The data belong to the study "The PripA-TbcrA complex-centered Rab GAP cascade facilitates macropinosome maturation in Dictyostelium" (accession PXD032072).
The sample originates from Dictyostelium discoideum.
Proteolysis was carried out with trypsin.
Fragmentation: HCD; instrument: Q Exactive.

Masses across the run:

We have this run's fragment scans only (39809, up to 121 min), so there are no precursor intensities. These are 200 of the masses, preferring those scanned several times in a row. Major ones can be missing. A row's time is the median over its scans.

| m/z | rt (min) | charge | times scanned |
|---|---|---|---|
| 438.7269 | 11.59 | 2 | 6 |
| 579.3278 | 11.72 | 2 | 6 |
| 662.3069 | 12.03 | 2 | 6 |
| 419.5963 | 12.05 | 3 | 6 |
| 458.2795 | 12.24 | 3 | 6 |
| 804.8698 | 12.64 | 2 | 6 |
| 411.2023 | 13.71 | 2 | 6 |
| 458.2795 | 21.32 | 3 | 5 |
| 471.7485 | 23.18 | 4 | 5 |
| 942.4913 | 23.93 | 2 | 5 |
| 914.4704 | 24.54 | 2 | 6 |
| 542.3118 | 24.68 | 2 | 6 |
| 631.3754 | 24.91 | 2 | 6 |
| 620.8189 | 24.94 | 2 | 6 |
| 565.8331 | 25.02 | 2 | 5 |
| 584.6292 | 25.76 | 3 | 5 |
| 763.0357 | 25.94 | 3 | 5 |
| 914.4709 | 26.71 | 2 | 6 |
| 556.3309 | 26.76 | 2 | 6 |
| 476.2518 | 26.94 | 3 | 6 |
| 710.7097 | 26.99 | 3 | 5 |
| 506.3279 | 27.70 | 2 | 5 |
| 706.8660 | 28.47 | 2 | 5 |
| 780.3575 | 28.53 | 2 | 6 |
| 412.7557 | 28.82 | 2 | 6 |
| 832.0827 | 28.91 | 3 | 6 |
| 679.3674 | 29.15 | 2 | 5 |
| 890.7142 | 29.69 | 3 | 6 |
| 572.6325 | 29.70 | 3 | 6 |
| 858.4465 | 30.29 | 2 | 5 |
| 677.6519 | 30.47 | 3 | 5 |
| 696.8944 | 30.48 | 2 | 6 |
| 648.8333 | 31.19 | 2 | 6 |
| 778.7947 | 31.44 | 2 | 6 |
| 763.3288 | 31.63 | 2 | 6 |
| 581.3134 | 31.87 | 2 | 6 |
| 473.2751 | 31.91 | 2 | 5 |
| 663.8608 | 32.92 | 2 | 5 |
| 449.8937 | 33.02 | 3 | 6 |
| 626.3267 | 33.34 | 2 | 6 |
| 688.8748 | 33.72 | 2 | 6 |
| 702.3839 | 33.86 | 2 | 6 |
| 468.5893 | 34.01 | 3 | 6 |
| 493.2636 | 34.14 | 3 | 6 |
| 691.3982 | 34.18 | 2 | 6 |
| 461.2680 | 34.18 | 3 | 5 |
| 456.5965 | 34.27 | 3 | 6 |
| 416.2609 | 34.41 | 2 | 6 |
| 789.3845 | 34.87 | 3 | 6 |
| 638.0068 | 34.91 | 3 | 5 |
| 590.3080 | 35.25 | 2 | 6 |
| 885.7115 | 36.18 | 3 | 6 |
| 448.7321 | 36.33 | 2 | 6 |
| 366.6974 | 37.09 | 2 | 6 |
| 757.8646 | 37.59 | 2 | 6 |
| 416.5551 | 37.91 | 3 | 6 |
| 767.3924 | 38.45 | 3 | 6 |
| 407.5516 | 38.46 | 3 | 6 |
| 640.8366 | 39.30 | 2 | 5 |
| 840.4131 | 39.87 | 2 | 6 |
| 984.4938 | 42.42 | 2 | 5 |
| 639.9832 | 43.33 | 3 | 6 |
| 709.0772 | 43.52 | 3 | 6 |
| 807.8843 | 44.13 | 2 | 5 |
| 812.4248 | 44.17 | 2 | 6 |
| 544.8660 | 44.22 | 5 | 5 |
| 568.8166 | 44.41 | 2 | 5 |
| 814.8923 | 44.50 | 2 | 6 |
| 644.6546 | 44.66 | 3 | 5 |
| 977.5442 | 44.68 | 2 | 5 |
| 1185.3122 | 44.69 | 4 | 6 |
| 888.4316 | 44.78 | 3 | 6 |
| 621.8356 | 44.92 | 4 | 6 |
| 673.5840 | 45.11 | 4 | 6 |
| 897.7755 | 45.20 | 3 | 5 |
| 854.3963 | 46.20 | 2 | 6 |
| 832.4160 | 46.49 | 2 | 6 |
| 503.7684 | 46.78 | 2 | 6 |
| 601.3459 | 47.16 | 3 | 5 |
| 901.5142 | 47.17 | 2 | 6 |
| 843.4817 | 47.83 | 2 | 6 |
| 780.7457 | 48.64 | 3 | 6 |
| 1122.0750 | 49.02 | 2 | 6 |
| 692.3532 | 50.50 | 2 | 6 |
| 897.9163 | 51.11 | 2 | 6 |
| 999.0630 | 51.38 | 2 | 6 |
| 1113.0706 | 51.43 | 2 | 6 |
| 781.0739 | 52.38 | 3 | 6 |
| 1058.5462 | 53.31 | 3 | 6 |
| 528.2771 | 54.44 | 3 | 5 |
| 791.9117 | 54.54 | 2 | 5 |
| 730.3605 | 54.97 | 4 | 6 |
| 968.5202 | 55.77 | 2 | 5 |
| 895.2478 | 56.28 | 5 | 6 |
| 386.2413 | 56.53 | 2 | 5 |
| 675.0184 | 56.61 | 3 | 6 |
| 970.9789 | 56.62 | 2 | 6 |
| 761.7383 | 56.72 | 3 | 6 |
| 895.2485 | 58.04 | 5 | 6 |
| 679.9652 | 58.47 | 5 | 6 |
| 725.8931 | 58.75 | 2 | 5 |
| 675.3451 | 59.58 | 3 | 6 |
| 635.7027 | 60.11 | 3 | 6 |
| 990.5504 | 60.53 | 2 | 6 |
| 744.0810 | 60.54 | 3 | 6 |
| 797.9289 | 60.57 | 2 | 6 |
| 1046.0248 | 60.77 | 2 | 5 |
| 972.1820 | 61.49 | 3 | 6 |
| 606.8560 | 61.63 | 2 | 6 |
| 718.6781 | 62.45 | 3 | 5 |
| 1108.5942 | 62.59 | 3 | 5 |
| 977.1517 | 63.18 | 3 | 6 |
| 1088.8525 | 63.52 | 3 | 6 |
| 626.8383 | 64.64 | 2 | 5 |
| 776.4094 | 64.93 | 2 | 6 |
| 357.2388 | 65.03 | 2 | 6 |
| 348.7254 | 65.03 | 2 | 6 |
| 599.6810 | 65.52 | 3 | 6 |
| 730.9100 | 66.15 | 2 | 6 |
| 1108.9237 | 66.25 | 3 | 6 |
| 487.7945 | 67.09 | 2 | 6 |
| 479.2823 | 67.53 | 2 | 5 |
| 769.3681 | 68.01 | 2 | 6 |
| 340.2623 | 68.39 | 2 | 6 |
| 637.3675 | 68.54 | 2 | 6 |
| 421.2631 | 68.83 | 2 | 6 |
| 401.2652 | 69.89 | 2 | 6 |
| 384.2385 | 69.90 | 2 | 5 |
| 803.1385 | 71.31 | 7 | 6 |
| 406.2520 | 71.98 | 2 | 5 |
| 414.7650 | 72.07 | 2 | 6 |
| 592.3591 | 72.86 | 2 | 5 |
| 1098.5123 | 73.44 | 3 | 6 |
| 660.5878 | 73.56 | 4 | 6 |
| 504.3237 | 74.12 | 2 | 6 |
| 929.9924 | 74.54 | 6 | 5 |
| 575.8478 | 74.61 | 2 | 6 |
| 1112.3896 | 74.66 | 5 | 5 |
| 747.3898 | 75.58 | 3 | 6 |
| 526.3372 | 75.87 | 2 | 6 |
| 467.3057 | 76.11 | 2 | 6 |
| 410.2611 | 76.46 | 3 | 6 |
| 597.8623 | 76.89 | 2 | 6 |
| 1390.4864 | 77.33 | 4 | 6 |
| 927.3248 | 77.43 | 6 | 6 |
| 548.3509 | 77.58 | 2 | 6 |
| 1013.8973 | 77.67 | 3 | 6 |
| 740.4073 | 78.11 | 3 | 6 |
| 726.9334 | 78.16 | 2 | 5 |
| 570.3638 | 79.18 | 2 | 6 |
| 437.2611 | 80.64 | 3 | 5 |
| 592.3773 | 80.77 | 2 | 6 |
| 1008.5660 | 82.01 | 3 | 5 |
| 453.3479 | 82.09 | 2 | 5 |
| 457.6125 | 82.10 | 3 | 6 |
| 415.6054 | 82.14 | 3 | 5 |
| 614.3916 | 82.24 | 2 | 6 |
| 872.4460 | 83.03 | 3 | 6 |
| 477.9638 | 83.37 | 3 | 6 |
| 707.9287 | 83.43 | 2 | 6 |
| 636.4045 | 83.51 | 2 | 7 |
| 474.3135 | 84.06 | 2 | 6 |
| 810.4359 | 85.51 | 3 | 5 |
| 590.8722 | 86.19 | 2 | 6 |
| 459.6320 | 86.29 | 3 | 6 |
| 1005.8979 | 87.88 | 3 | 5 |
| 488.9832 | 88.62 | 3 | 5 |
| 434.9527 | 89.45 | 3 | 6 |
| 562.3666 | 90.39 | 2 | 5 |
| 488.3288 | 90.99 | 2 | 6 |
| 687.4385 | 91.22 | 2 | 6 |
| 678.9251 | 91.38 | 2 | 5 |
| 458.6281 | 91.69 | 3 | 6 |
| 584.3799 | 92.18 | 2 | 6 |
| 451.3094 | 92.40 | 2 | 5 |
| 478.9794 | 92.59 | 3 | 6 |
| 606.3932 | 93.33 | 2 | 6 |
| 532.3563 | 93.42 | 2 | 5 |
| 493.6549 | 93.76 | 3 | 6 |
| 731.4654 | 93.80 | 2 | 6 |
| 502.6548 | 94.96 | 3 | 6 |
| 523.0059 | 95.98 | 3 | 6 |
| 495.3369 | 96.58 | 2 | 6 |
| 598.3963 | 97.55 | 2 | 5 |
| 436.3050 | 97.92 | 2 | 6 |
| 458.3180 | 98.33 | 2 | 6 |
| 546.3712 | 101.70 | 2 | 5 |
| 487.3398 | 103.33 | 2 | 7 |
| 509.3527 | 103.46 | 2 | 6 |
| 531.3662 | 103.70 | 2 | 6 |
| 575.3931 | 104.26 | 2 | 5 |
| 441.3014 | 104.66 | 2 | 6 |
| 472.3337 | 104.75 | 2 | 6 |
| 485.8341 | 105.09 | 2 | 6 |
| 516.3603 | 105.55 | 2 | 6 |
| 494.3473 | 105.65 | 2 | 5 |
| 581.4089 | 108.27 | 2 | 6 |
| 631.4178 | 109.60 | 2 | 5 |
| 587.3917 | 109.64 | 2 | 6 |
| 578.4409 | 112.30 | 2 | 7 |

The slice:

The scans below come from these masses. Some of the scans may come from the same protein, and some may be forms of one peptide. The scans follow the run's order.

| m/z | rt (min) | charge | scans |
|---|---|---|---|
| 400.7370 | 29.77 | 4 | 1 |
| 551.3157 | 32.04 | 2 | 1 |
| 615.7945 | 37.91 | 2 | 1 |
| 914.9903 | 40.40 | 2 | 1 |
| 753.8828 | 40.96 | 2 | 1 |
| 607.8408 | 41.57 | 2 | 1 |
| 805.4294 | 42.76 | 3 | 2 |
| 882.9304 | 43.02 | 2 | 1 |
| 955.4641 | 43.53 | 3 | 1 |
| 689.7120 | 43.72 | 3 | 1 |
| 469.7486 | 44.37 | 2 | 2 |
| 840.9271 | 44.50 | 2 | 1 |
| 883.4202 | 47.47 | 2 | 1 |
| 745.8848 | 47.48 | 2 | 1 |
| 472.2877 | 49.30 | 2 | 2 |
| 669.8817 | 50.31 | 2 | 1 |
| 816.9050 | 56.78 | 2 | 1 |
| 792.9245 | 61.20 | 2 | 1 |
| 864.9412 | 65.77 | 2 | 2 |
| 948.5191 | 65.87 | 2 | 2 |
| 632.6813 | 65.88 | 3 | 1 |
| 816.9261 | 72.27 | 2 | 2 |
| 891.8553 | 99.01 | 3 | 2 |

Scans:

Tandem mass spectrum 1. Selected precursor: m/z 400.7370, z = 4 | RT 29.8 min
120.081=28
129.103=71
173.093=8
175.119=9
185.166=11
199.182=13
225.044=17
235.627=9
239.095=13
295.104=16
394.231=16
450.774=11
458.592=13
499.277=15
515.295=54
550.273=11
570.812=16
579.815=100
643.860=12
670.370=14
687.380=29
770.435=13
Proposed peptides:
- ILSKEELTAVANRR: 99%
Source protein: AAA ATPase domain-containing protein (DD8-14, Q58A41)
Peak identities: 579.82 [y10 2+], 515.30 [y9 2+], 687.38 [y12 2+], 570.81 [y10-H2O 2+], 394.23 [y7 2+], 499.28 [y4-NH3], 199.18 [a2], 458.59 [y12 3+], 770.44 [y7-NH3], 643.86 [y11 2+], 450.77 [y8 2+], 175.12 [y1], 173.09 [internal TA]

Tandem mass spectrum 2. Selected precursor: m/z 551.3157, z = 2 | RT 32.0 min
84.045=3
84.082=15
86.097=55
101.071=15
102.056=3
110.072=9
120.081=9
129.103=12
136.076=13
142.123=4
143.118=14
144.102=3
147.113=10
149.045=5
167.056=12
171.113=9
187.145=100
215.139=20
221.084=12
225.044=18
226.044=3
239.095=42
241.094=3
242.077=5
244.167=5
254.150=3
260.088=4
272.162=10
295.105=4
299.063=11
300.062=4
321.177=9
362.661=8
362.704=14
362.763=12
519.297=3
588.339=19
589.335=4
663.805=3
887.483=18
Proposed peptides:
- TIGLEPAVSSK: 99%
Source protein: 26S proteasome non-ATPase regulatory subunit 12 (psmD12, Q54UJ0)
Peak identities: 187.15 [a2], 86.10 [imm. L/I], 215.14 [b2], 588.34 [y6], 887.48 [y9], 84.08 [imm. K-NH3], 143.12 [internal IG-CO], 129.10 [y1-H2O], 147.11 [y1], 272.16 [b3], 171.11 [internal IG], 321.18 [y3], 244.17 [a3], 84.05 [imm. E-H2O], 102.06 [imm. E], 254.15 [b3-H2O]

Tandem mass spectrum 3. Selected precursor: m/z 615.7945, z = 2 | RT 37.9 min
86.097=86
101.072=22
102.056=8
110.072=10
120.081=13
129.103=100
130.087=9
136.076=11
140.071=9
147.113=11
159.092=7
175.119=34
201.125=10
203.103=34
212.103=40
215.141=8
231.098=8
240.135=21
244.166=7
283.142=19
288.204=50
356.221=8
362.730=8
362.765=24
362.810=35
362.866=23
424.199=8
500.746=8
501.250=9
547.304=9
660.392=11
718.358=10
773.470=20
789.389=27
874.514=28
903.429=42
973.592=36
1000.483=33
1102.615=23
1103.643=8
Proposed peptides:
- TEPNAWEDLR: 99%
Source protein: 26S proteasome non-ATPase regulatory subunit 12 (psmD12, Q54UJ0)
Peak identities: 86.10 [imm. L/I], 288.20 [y2], 903.43 [y7], 203.10 [a2], 175.12 [y1], 1000.48 [y8], 789.39 [y6], 283.14 [internal PNA], 718.36 [y5], 501.25 [y8 2+ 13C], 231.10 [b2], 102.06 [imm. E], 500.75 [y8 2+], 159.09 [imm. W]
Probable co-eluting peptide: KEVTLILMQR/2 at m/z 615.87, with 547.30 [y4], 773.47 [y6], 874.51 [y7], 973.59 [y8]

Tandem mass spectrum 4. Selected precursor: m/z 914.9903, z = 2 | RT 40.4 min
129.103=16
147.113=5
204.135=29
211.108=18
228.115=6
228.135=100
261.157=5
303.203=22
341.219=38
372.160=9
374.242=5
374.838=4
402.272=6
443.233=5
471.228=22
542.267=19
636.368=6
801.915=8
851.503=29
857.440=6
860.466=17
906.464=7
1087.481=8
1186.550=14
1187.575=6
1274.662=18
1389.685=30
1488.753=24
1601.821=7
Proposed peptides:
- VQIVDSNNVSHSFVVGK: 99%
Source protein: AAA ATPase domain-containing protein (DD8-14, Q58A41)
Peak identities: 228.14 [b2], 341.22 [b3], 1389.69 [y13], 204.14 [y2], 1488.75 [y14], 303.20 [y3], 1274.66 [y12], 211.11 [b2-NH3], 860.47 [y8], 129.10 [y1-H2O], 906.46 [precursor-NH3 2+], 1601.82 [y15], 636.37 [y6], 402.27 [y4], 147.11 [y1]

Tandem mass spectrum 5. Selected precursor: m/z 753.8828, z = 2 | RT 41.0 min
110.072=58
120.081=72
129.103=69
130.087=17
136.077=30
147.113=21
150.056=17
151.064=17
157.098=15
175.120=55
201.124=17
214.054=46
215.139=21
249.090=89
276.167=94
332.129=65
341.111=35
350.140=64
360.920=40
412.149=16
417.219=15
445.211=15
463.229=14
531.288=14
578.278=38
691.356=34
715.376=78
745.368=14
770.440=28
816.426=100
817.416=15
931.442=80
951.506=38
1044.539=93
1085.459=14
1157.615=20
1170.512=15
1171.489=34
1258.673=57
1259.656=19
Proposed peptides:
- TM(+15.99)TILDTPGVADTR: 99%
Source protein: AAA ATPase domain-containing protein (DD8-14, Q58A41)
Peak identities: 816.43 [y8], 276.17 [y2], 1044.54 [y10], 249.09 [b2], 931.44 [y9], 715.38 [y7], 129.10 [internal GV-CO], 332.13 [b3-H2O], 350.14 [b3], 1258.67 [y12], 175.12 [y1], 215.14 [internal TI], 1157.62 [y11], 445.21 [b4-H2O], 157.10 [internal GV], 745.37 [precursor-NH3 2+], 463.23 [b4]

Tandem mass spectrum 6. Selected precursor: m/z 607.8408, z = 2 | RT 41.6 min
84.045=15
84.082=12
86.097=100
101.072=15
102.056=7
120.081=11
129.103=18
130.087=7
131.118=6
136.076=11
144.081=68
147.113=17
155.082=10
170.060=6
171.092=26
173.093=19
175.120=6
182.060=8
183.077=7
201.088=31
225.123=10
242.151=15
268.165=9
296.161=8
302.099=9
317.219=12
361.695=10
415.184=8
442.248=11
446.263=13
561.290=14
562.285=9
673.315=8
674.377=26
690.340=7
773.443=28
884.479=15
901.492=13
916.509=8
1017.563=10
Proposed peptides:
- EAIQVIDEGIK: 99%
Source protein: AAA ATPase domain-containing protein (DD8-14, Q58A41)
Peak identities: 86.10 [imm. L/I], 201.09 [b2], 773.44 [y7], 674.38 [y6], 173.09 [a2], 129.10 [y1-H2O], 147.11 [y1], 101.07 [imm. Q], 884.48 [y8-NH3], 84.05 [imm. E-H2O], 242.15 [internal IQ], 561.29 [y5], 446.26 [y4], 84.08 [imm. K-NH3], 317.22 [y3], 442.25 [y8-H2O 2+], 302.10 [internal DEG], 296.16 [b3-H2O], 415.18 [internal IDEG], 130.09 [y1-NH3], 183.08 [b2-H2O], 102.06 [a1]

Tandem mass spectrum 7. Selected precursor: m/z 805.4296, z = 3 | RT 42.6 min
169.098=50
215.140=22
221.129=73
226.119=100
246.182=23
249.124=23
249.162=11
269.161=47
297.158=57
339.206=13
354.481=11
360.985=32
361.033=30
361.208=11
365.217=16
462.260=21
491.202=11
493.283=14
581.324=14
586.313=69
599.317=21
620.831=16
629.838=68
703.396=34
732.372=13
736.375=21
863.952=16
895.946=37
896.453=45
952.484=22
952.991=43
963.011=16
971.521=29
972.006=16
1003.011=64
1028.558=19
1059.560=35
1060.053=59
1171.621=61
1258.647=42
Proposed peptides:
- AGPALTLLQTHLESM(+15.99)VHHTDVK: 90%
Source protein: AAA ATPase domain-containing protein (DD8-14, Q58A41)
Peak identities: 226.12 [b3], 1003.01 [y17 2+], 1060.05 [y18 2+ 13C], 297.16 [b4], 269.16 [a4], 896.45 [y15 2+ 13C], 952.99 [y16 2+ 13C], 895.95 [y15 2+], 1059.56 [y18 2+], 246.18 [y2], 952.48 [y16 2+], 599.32 [y5], 736.38 [y6], 462.26 [y4], 863.95 [y15-CH4SO 2+], 493.28 [b6-H2O], 339.21 [internal GPAL], 491.20 [internal HHTD], 361.21 [y3]

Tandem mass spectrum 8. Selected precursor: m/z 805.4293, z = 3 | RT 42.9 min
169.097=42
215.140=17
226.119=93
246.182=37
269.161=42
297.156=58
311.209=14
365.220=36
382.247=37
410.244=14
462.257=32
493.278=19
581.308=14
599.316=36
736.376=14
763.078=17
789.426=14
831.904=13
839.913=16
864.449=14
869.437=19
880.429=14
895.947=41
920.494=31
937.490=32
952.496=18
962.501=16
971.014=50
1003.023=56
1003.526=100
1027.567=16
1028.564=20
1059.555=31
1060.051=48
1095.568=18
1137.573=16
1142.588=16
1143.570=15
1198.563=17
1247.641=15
The same precursor as scan 7 and at about the same time. Recurring here: scan 7's y2, y4, y5, y6, y15 2+, y16 2+, y17 2+ and y18 2+.
Proposed peptides:
- AGPALTLLQTHLESM(+15.99)VHHTDVK: 90%
Source protein: AAA ATPase domain-containing protein (DD8-14, Q58A41)
Peak identities: 1003.53 [y17 2+ 13C], 226.12 [b3], 297.16 [b4], 1003.02 [y17 2+], 971.01 [y17-CH4SO 2+], 1060.05 [y18 2+ 13C], 269.16 [a4], 169.10 [internal PA], 895.95 [y15 2+], 382.25 [a5], 246.18 [y2], 599.32 [y5], 462.26 [y4], 920.49 [y16-CH4SO 2+], 1059.56 [y18 2+], 493.28 [b6-H2O], 952.50 [y16 2+], 215.14 [internal LT], 1198.56 [y10], 1247.64 [y11-CH4SO], 410.24 [b5], 581.31 [y5-H2O], 736.38 [y6]

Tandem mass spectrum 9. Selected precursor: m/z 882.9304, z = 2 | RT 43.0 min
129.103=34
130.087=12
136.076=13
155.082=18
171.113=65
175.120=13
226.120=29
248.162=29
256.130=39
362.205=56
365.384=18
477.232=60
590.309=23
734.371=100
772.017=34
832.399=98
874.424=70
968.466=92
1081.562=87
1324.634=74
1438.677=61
Proposed peptides:
- TPGANGGELSFGSIDNTK: 99%
Source protein: Cathepsin D (ctsD, O76856)
Peak identities: 734.37 [y7], 832.40 [y17 2+], 968.47 [y9], 1081.56 [y10], 1324.63 [y13], 874.42 [precursor-NH3 2+], 171.11 [a2], 1438.68 [y14], 477.23 [y4], 362.21 [y3], 256.13 [b3], 129.10 [y1-H2O], 226.12 [internal PGA], 248.16 [y2], 590.31 [y5], 155.08 [internal PG], 130.09 [y1-NH3]

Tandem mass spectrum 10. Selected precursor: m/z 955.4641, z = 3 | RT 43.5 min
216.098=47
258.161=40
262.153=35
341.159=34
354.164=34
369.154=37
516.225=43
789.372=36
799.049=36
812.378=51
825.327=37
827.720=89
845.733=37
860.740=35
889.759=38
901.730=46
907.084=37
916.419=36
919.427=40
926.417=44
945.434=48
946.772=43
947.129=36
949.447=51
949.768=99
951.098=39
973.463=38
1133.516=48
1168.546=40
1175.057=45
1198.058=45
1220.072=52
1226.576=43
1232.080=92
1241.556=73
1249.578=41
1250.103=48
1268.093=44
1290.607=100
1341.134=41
Proposed peptides: unassigned

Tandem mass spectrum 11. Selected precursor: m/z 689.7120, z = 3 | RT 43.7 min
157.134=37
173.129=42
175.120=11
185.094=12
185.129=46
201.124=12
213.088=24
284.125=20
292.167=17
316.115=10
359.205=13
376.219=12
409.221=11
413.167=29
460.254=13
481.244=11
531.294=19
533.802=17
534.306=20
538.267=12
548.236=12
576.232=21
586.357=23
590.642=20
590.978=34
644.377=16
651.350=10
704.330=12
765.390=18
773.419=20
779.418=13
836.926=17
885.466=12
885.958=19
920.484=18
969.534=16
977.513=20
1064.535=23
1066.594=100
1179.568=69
Proposed peptides:
- ALLPDAEYKPPTNAPITQK: 90%
Source protein: Calcium-binding mitochondrial carrier protein (mcfO, Q54RB9)
Peak identities: 1066.59 [y10], 185.13 [b2], 157.13 [a2], 590.98 [y16 3+ 13C], 413.17 [internal PDAE], 586.36 [y5], 576.23 [internal PDAEY], 284.13 [internal PDA], 534.31 [y10 2+ 13C], 590.64 [y16 3+], 533.80 [y10 2+], 836.93 [y15 2+], 969.53 [y9], 779.42 [y14 2+], 885.47 [y16 2+], 376.22 [y3], 704.33 [internal PDAEYK], 481.24 [internal PPTNA], 316.12 [internal DAE]
Probable co-eluting peptide: TVDSGFELATPSR/2 at m/z 690.35, with 175.12 [y1], 201.12 [b2], 359.21 [y3], 460.25 [y4], 531.29 [y5], 644.38 [y6], 773.42 [y7], 920.48 [y8], 977.51 [y9], 1064.54 [y10], 1179.57 [y11]

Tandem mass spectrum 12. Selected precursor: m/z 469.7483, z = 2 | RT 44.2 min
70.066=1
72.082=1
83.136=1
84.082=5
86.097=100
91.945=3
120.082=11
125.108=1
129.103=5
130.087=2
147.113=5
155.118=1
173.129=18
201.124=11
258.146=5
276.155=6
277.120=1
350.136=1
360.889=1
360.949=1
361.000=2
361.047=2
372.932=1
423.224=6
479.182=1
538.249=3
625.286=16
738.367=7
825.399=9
Proposed peptides:
- LSISDFEK: 99%
Source protein: Calcium-binding mitochondrial carrier protein (mcfO, Q54RB9)
Peak identities: 86.10 [imm. L/I], 173.13 [a2], 625.29 [y5], 201.12 [b2], 120.08 [imm. F], 825.40 [y7], 738.37 [y6], 276.16 [y2], 423.22 [y3], 147.11 [y1], 84.08 [imm. K-NH3], 129.10 [y1-H2O], 258.15 [y2-H2O], 538.25 [y4], 130.09 [y1-NH3], 277.12 [internal FE], 350.14 [internal SDF]

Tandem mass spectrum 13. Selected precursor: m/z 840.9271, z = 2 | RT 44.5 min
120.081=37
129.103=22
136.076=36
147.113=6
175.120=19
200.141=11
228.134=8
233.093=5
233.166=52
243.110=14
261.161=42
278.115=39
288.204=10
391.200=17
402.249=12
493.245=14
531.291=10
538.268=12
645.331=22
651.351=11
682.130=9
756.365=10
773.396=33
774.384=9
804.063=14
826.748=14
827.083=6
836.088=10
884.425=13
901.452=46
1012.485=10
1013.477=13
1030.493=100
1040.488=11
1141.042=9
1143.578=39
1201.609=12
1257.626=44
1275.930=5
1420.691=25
Proposed peptides:
- FLYNIEQQNENIR: 99%
Source protein: AAA ATPase domain-containing protein (DD8-14, Q58A41)
Peak identities: 1030.49 [y8], 233.17 [a2], 901.45 [y7], 1257.63 [y10], 261.16 [b2], 1143.58 [y9], 278.12 [internal YN], 120.08 [imm. F], 136.08 [imm. Y], 773.40 [y6], 1420.69 [y11], 645.33 [y5], 175.12 [y1], 391.20 [internal LYN], 243.11 [internal QN], 1013.48 [y8-NH3], 884.43 [y7-NH3], 538.27 [b4], 402.25 [y3], 200.14 [internal NI-CO], 651.35 [b5], 756.37 [y6-NH3], 1012.49 [y8-H2O], 288.20 [y2], 531.29 [y4], 228.13 [internal NI]

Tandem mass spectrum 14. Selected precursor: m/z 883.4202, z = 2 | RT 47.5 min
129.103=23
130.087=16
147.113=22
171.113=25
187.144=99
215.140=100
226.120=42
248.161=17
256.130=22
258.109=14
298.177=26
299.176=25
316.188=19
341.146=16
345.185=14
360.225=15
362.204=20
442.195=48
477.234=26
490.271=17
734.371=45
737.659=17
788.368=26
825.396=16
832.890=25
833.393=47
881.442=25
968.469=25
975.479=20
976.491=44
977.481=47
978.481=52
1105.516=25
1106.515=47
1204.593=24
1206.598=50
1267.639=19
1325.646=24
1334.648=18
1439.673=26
Compared with scan 9, the neutral mass is about 0.98 Da heavier. The peaks in common include that scan's b3, y2, y3, y4, y7 and y9. Moved by the same mass, divided by the ion's charge: that scan's y14 to 1439.67, y17 2+ to 832.89.
Proposed peptides:
- TPGAN(+0.98)GGELSFGSIDNTK: 98%
Source protein: Cathepsin D (ctsD, O76856)
Peak identities: 442.20 [b5], 833.39 [y17 2+ 13C], 734.37 [y7], 226.12 [internal PGA], 477.23 [y4], 1439.67 [y14], 832.89 [y17 2+], 968.47 [y9], 881.44 [y8], 171.11 [a2], 129.10 [y1-H2O], 256.13 [b3], 147.11 [y1], 362.20 [y3], 1267.64 [y12], 248.16 [y2], 130.09 [y1-NH3], 341.15 [internal PGAN(+0.98)]

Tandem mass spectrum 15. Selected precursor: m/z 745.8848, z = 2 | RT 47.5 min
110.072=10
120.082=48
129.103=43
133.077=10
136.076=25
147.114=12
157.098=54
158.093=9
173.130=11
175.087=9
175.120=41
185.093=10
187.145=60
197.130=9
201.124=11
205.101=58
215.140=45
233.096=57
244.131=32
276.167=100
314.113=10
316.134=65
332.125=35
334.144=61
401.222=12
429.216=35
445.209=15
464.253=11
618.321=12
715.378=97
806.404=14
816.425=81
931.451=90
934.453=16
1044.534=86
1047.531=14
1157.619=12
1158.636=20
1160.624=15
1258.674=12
Against scan 5, this peptide measures about 16.00 Da lighter. Recurring here: that scan's y1, y2, y7, y8, y9, y10, y11 and y12. Shifted by that mass: that scan's b2 to 233.10, b3 to 334.14.
Proposed peptides:
- TMTILDTPGVADTR: 99%
Source protein: AAA ATPase domain-containing protein (DD8-14, Q58A41)
Peak identities: 276.17 [y2], 715.38 [y7], 931.45 [y9], 1044.53 [y10], 816.43 [y8], 316.13 [b3-H2O], 334.14 [b3], 187.15 [internal TI-CO], 205.10 [a2], 233.10 [b2], 157.10 [internal GV], 215.14 [internal TI], 129.10 [internal GV-CO], 175.12 [y1], 429.22 [b4-H2O], 445.21 [y4-NH3], 618.32 [y6], 1258.67 [y12], 1157.62 [y11], 197.13 [internal TI-H2O], 158.09 [y1-NH3]

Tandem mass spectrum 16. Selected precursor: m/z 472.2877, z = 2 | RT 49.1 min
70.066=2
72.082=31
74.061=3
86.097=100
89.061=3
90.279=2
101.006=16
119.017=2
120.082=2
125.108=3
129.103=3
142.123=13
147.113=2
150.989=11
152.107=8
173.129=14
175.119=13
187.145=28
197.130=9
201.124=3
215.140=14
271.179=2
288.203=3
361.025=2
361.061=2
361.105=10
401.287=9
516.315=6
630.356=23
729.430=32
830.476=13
Proposed peptides:
- LTVNDLLR: 99%
Source protein: Calcium-binding mitochondrial carrier protein (mcfO, Q54RB9)
Peak identities: 86.10 [imm. L/I], 729.43 [y6], 72.08 [imm. V], 187.15 [a2], 630.36 [y5], 215.14 [b2], 173.13 [internal TV-CO], 830.48 [y7], 175.12 [y1], 197.13 [b2-H2O], 401.29 [y3], 516.32 [y4], 201.12 [internal TV], 74.06 [imm. T], 288.20 [y2], 271.18 [y2-NH3]

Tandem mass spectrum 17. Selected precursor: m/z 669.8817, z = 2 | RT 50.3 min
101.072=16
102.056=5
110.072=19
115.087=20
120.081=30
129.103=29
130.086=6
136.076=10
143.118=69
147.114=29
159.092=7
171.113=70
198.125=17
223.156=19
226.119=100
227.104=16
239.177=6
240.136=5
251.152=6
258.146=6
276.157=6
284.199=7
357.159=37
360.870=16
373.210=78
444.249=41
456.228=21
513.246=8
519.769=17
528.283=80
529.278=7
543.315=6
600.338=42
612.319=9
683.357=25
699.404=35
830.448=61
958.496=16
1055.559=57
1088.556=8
Proposed peptides:
- GILPQMVGVAPEK: 99%
Source protein: Calcium-binding mitochondrial carrier protein (mcfO, Q54RB9)
Peak identities: 226.12 [internal PQ], 528.28 [y10 2+], 373.21 [y3], 171.11 [b2], 143.12 [a2], 830.45 [y8], 1055.56 [y10], 600.34 [y6], 444.25 [y4], 357.16 [internal PQM], 699.40 [y7], 129.10 [y1-H2O], 147.11 [y1], 456.23 [internal PQMV], 519.77 [y10-NH3 2+], 198.13 [internal PQ-CO], 101.07 [imm. Q], 227.10 [internal PE], 612.32 [internal PQMVGV], 284.20 [b3], 276.16 [y2], 543.32 [y5], 258.15 [y2-H2O], 130.09 [y1-NH3], 102.06 [imm. E]

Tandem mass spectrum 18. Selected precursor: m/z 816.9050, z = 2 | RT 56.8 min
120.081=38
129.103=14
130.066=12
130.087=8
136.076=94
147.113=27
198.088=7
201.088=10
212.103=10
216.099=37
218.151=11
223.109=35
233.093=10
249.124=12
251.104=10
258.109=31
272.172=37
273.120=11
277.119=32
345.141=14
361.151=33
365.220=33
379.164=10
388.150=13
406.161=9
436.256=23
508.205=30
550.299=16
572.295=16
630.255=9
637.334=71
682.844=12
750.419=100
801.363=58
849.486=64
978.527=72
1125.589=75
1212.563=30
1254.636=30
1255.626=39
Proposed peptides:
- YSQEFEVLSNAFAK: 99%
Source protein: AAA ATPase domain-containing protein (DD8-14, Q58A41)
Peak identities: 750.42 [y7], 136.08 [imm. Y], 1125.59 [y10], 978.53 [y9], 637.33 [y6], 849.49 [y8], 120.08 [imm. F], 216.10 [internal SQ], 223.11 [a2], 361.15 [b3-H2O], 365.22 [y3], 277.12 [internal EF], 258.11 [internal QE], 508.21 [b4], 1254.64 [y11], 147.11 [y1], 436.26 [y4], 550.30 [y5], 345.14 [internal SQE], 129.10 [y1-H2O], 388.15 [internal EFE-H2O], 249.12 [internal EF-CO], 682.84 [y12-H2O 2+], 218.15 [y2], 273.12 [internal SNA], 379.16 [b3], 251.10 [b2], 233.09 [b2-H2O], 406.16 [internal EFE], 130.09 [y1-NH3], 198.09 [internal SQ-H2O]

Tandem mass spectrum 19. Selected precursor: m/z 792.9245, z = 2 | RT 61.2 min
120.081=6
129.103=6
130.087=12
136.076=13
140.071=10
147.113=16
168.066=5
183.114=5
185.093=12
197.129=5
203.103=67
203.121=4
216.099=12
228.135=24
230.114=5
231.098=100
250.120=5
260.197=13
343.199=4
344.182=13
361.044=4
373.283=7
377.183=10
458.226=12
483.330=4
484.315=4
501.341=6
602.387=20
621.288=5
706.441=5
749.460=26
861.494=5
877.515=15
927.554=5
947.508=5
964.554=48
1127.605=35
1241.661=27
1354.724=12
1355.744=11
Proposed peptides:
- TELNYSQFTQLLK: 99%
Source protein: Calcium-binding mitochondrial carrier protein (mcfO, Q54RB9)
Peak identities: 231.10 [b2], 203.10 [a2], 964.55 [y8], 1127.61 [y9], 1241.66 [y10], 749.46 [y6], 228.14 [internal LN], 602.39 [y5], 147.11 [y1], 877.52 [y7], 136.08 [imm. Y], 260.20 [y2], 344.18 [b3], 216.10 [internal SQ], 458.23 [b4], 130.09 [y1-NH3], 377.18 [internal QFT], 373.28 [y3], 129.10 [y1-H2O], 120.08 [imm. F], 501.34 [y4], 621.29 [b5], 230.11 [internal TQ], 343.20 [internal TQL], 484.32 [y4-NH3], 483.33 [y4-H2O]

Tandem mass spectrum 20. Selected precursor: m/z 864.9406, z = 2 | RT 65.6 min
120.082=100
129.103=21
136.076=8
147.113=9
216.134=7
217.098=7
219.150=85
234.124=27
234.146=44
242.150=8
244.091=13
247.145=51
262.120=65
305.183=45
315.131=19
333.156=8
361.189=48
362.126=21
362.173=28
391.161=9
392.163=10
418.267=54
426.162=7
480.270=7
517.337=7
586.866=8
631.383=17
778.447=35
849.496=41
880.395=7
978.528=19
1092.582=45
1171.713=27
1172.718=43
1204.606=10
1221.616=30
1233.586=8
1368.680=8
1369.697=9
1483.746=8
Proposed peptides:
- VFNFENEAFNVLASK: 99%
Source protein: AAA ATPase domain-containing protein (DD8-14, Q58A41)
Peak identities: 120.08 [imm. F], 219.15 [a2], 262.12 [internal FN], 418.27 [y4], 247.15 [b2], 361.19 [b3], 305.18 [y3], 1092.58 [y10], 234.15 [y2], 849.50 [y8], 778.45 [y7], 1221.62 [y11], 234.12 [internal FN-CO], 129.10 [y1-H2O], 978.53 [y9], 315.13 [internal NEA], 631.38 [y6], 244.09 [internal EN], 1204.61 [y11-NH3], 391.16 [internal NFE], 147.11 [y1], 333.16 [internal AFN], 1368.68 [y12], 517.34 [y5], 216.13 [y2-H2O], 880.40 [b7]

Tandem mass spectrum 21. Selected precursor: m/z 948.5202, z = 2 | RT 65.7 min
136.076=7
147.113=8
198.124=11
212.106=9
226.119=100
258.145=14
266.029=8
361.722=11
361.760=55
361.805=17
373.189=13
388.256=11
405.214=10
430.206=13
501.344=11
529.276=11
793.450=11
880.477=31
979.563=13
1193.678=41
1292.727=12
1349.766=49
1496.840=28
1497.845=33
Proposed peptides:
- SSPQFGVTLVSYELLQK: 99%
Source protein: Calcium-binding mitochondrial carrier protein (mcfO, Q54RB9)
Peak identities: 226.12 [internal PQ], 1349.77 [y12], 1193.68 [y10], 1497.85 [y13 13C], 880.48 [y7], 1496.84 [y13], 258.15 [y2-NH3], 430.21 [internal PQFG], 373.19 [internal PQF], 388.26 [y3], 198.12 [internal PQ-CO], 793.45 [y6], 501.34 [y4], 529.28 [internal PQFGV], 405.21 [internal FGVT], 147.11 [y1], 136.08 [imm. Y]

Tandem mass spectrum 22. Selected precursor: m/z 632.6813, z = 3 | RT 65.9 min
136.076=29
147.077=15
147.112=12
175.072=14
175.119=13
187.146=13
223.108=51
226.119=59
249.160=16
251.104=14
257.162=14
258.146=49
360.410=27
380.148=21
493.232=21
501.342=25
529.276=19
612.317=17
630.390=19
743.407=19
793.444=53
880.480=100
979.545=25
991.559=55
The same neutral mass as scan 21, in a different charge state and at about the same time. Recurring here: that scan's y1, y4, y6 and y7.
Proposed peptides:
- SSPQFGVTLVSYELLQK: 90%
Source protein: Calcium-binding mitochondrial carrier protein (mcfO, Q54RB9)
Peak identities: 880.48 [y7], 226.12 [internal PQ], 793.44 [y6], 223.11 [internal SY-CO], 258.15 [y2-NH3], 136.08 [imm. Y], 979.55 [y8], 501.34 [y4], 493.23 [internal SYEL], 380.15 [internal SYE], 529.28 [internal PQFGV], 630.39 [y5], 147.08 [a2], 257.16 [y2-H2O], 251.10 [internal SY], 175.07 [b2], 147.11 [y1]

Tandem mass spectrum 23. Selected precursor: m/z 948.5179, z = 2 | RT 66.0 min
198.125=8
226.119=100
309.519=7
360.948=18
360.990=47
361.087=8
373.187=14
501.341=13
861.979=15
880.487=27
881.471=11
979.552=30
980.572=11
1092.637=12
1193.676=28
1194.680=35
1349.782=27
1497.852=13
The same neutral mass as scan 22, in a different charge state and at about the same time. The peaks in common include scan 22's y4, y7 and y8.
Proposed peptides:
- SSPQFGVTLVSYELLQK: 90%
Source protein: Calcium-binding mitochondrial carrier protein (mcfO, Q54RB9)
Peak identities: 1194.68 [y10 13C], 979.55 [y8], 1193.68 [y10], 880.49 [y7], 1349.78 [y12], 373.19 [internal PQF], 501.34 [y4], 1092.64 [y9]

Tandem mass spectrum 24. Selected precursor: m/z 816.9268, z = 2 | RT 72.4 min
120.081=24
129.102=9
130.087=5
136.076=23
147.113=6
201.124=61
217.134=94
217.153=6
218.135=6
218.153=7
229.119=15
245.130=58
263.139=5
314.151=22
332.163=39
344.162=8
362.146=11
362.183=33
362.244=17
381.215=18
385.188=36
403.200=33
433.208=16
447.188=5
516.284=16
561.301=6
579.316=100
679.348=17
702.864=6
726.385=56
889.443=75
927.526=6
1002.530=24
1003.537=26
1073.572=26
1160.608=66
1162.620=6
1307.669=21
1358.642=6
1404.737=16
Proposed peptides:
- DIPFSAIYFPTYAK: 99%
Source protein: Calcium-binding mitochondrial carrier protein (mcfO, Q54RB9)
Peak identities: 579.32 [y5], 217.13 [internal PF-CO], 889.44 [y7], 1160.61 [y10], 201.12 [a2], 245.13 [internal PF], 726.39 [y6], 332.16 [internal PFS], 403.20 [internal PFSA], 1073.57 [y9], 1003.54 [y8 13C], 1002.53 [y8], 120.08 [imm. F], 136.08 [imm. Y], 314.15 [internal PFS-H2O], 1307.67 [y11], 381.22 [y3], 679.35 [internal PFSAIY], 433.21 [internal PTYA], 1404.74 [y12], 516.28 [internal PFSAI], 229.12 [b2], 129.10 [y1-H2O], 218.15 [y2], 561.30 [y5-H2O], 147.11 [y1], 702.86 [y12 2+], 130.09 [y1-NH3]

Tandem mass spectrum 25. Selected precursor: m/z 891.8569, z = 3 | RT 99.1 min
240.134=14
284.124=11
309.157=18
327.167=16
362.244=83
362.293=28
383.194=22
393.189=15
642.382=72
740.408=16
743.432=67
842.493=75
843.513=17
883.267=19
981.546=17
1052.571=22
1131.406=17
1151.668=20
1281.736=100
Proposed peptides:
- LGPMDLLLAGAVAGIPAASLVTPADVIK: 90%
Source protein: Calcium-binding mitochondrial carrier protein (mcfO, Q54RB9)
Peak identities: 1281.74 [y13], 842.49 [y8], 642.38 [y6], 743.43 [y7], 383.19 [internal PADV], 1052.57 [b11], 1151.67 [b12], 981.55 [b10], 327.17 [internal PAAS], 740.41 [b7], 240.13 [internal PAA], 284.12 [internal PAD]

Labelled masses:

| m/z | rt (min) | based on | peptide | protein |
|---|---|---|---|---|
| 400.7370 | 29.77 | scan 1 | ILSKEELTAVANRR | DD8-14 |
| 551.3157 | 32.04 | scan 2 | TIGLEPAVSSK | psmD12 |
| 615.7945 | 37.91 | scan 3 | TEPNAWEDLR | psmD12 |
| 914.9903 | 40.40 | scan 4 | VQIVDSNNVSHSFVVGK | DD8-14 |
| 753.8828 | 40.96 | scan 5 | TM(+15.99)TILDTPGVADTR | DD8-14 |
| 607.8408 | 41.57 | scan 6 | EAIQVIDEGIK | DD8-14 |
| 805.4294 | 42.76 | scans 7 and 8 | AGPALTLLQTHLESM(+15.99)VHHTDVK | DD8-14 |
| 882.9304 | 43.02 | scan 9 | TPGANGGELSFGSIDNTK | ctsD |
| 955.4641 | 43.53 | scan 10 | not assigned | - |
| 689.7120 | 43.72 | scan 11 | ALLPDAEYKPPTNAPITQK | mcfO |
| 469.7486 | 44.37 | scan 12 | LSISDFEK | mcfO |
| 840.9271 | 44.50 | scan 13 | FLYNIEQQNENIR | DD8-14 |
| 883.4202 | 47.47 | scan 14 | TPGAN(+0.98)GGELSFGSIDNTK | ctsD |
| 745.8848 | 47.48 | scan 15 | TMTILDTPGVADTR | DD8-14 |
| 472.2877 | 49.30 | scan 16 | LTVNDLLR | mcfO |
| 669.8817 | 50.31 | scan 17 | GILPQMVGVAPEK | mcfO |
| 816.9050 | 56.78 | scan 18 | YSQEFEVLSNAFAK | DD8-14 |
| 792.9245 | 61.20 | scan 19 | TELNYSQFTQLLK | mcfO |
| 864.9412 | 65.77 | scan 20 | VFNFENEAFNVLASK | DD8-14 |
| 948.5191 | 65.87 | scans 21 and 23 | SSPQFGVTLVSYELLQK | mcfO |
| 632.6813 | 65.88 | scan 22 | SSPQFGVTLVSYELLQK | mcfO |
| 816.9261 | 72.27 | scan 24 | DIPFSAIYFPTYAK | mcfO |
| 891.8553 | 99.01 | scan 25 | LGPMDLLLAGAVAGIPAASLVTPADVIK | mcfO |

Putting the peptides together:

- Scans 1, 4, 5, 6, 7, 8, 13, 15, 18 and 20: 8 peptides of AAA ATPase domain-containing protein (DD8-14, Q58A41). These scans cover residues 125-141, 171-184, 257-278, 285-299, 369-381, 484-494, 497-510 and 521-534 of its 663 residues.
- Scans 2 and 3: 2 peptides of 26S proteasome non-ATPase regulatory subunit 12 (psmD12, Q54UJ0). These scans cover residues 2-12 and 337-346 of its 447 residues.
- Scans 11, 12, 16, 17, 19, 21, 22, 23, 24 and 25: 8 peptides of Calcium-binding mitochondrial carrier protein (mcfO, Q54RB9). These scans cover residues 221-233, 367-374, 501-513, 517-524, 599-612, 624-651 and 695-730 of its 772 residues.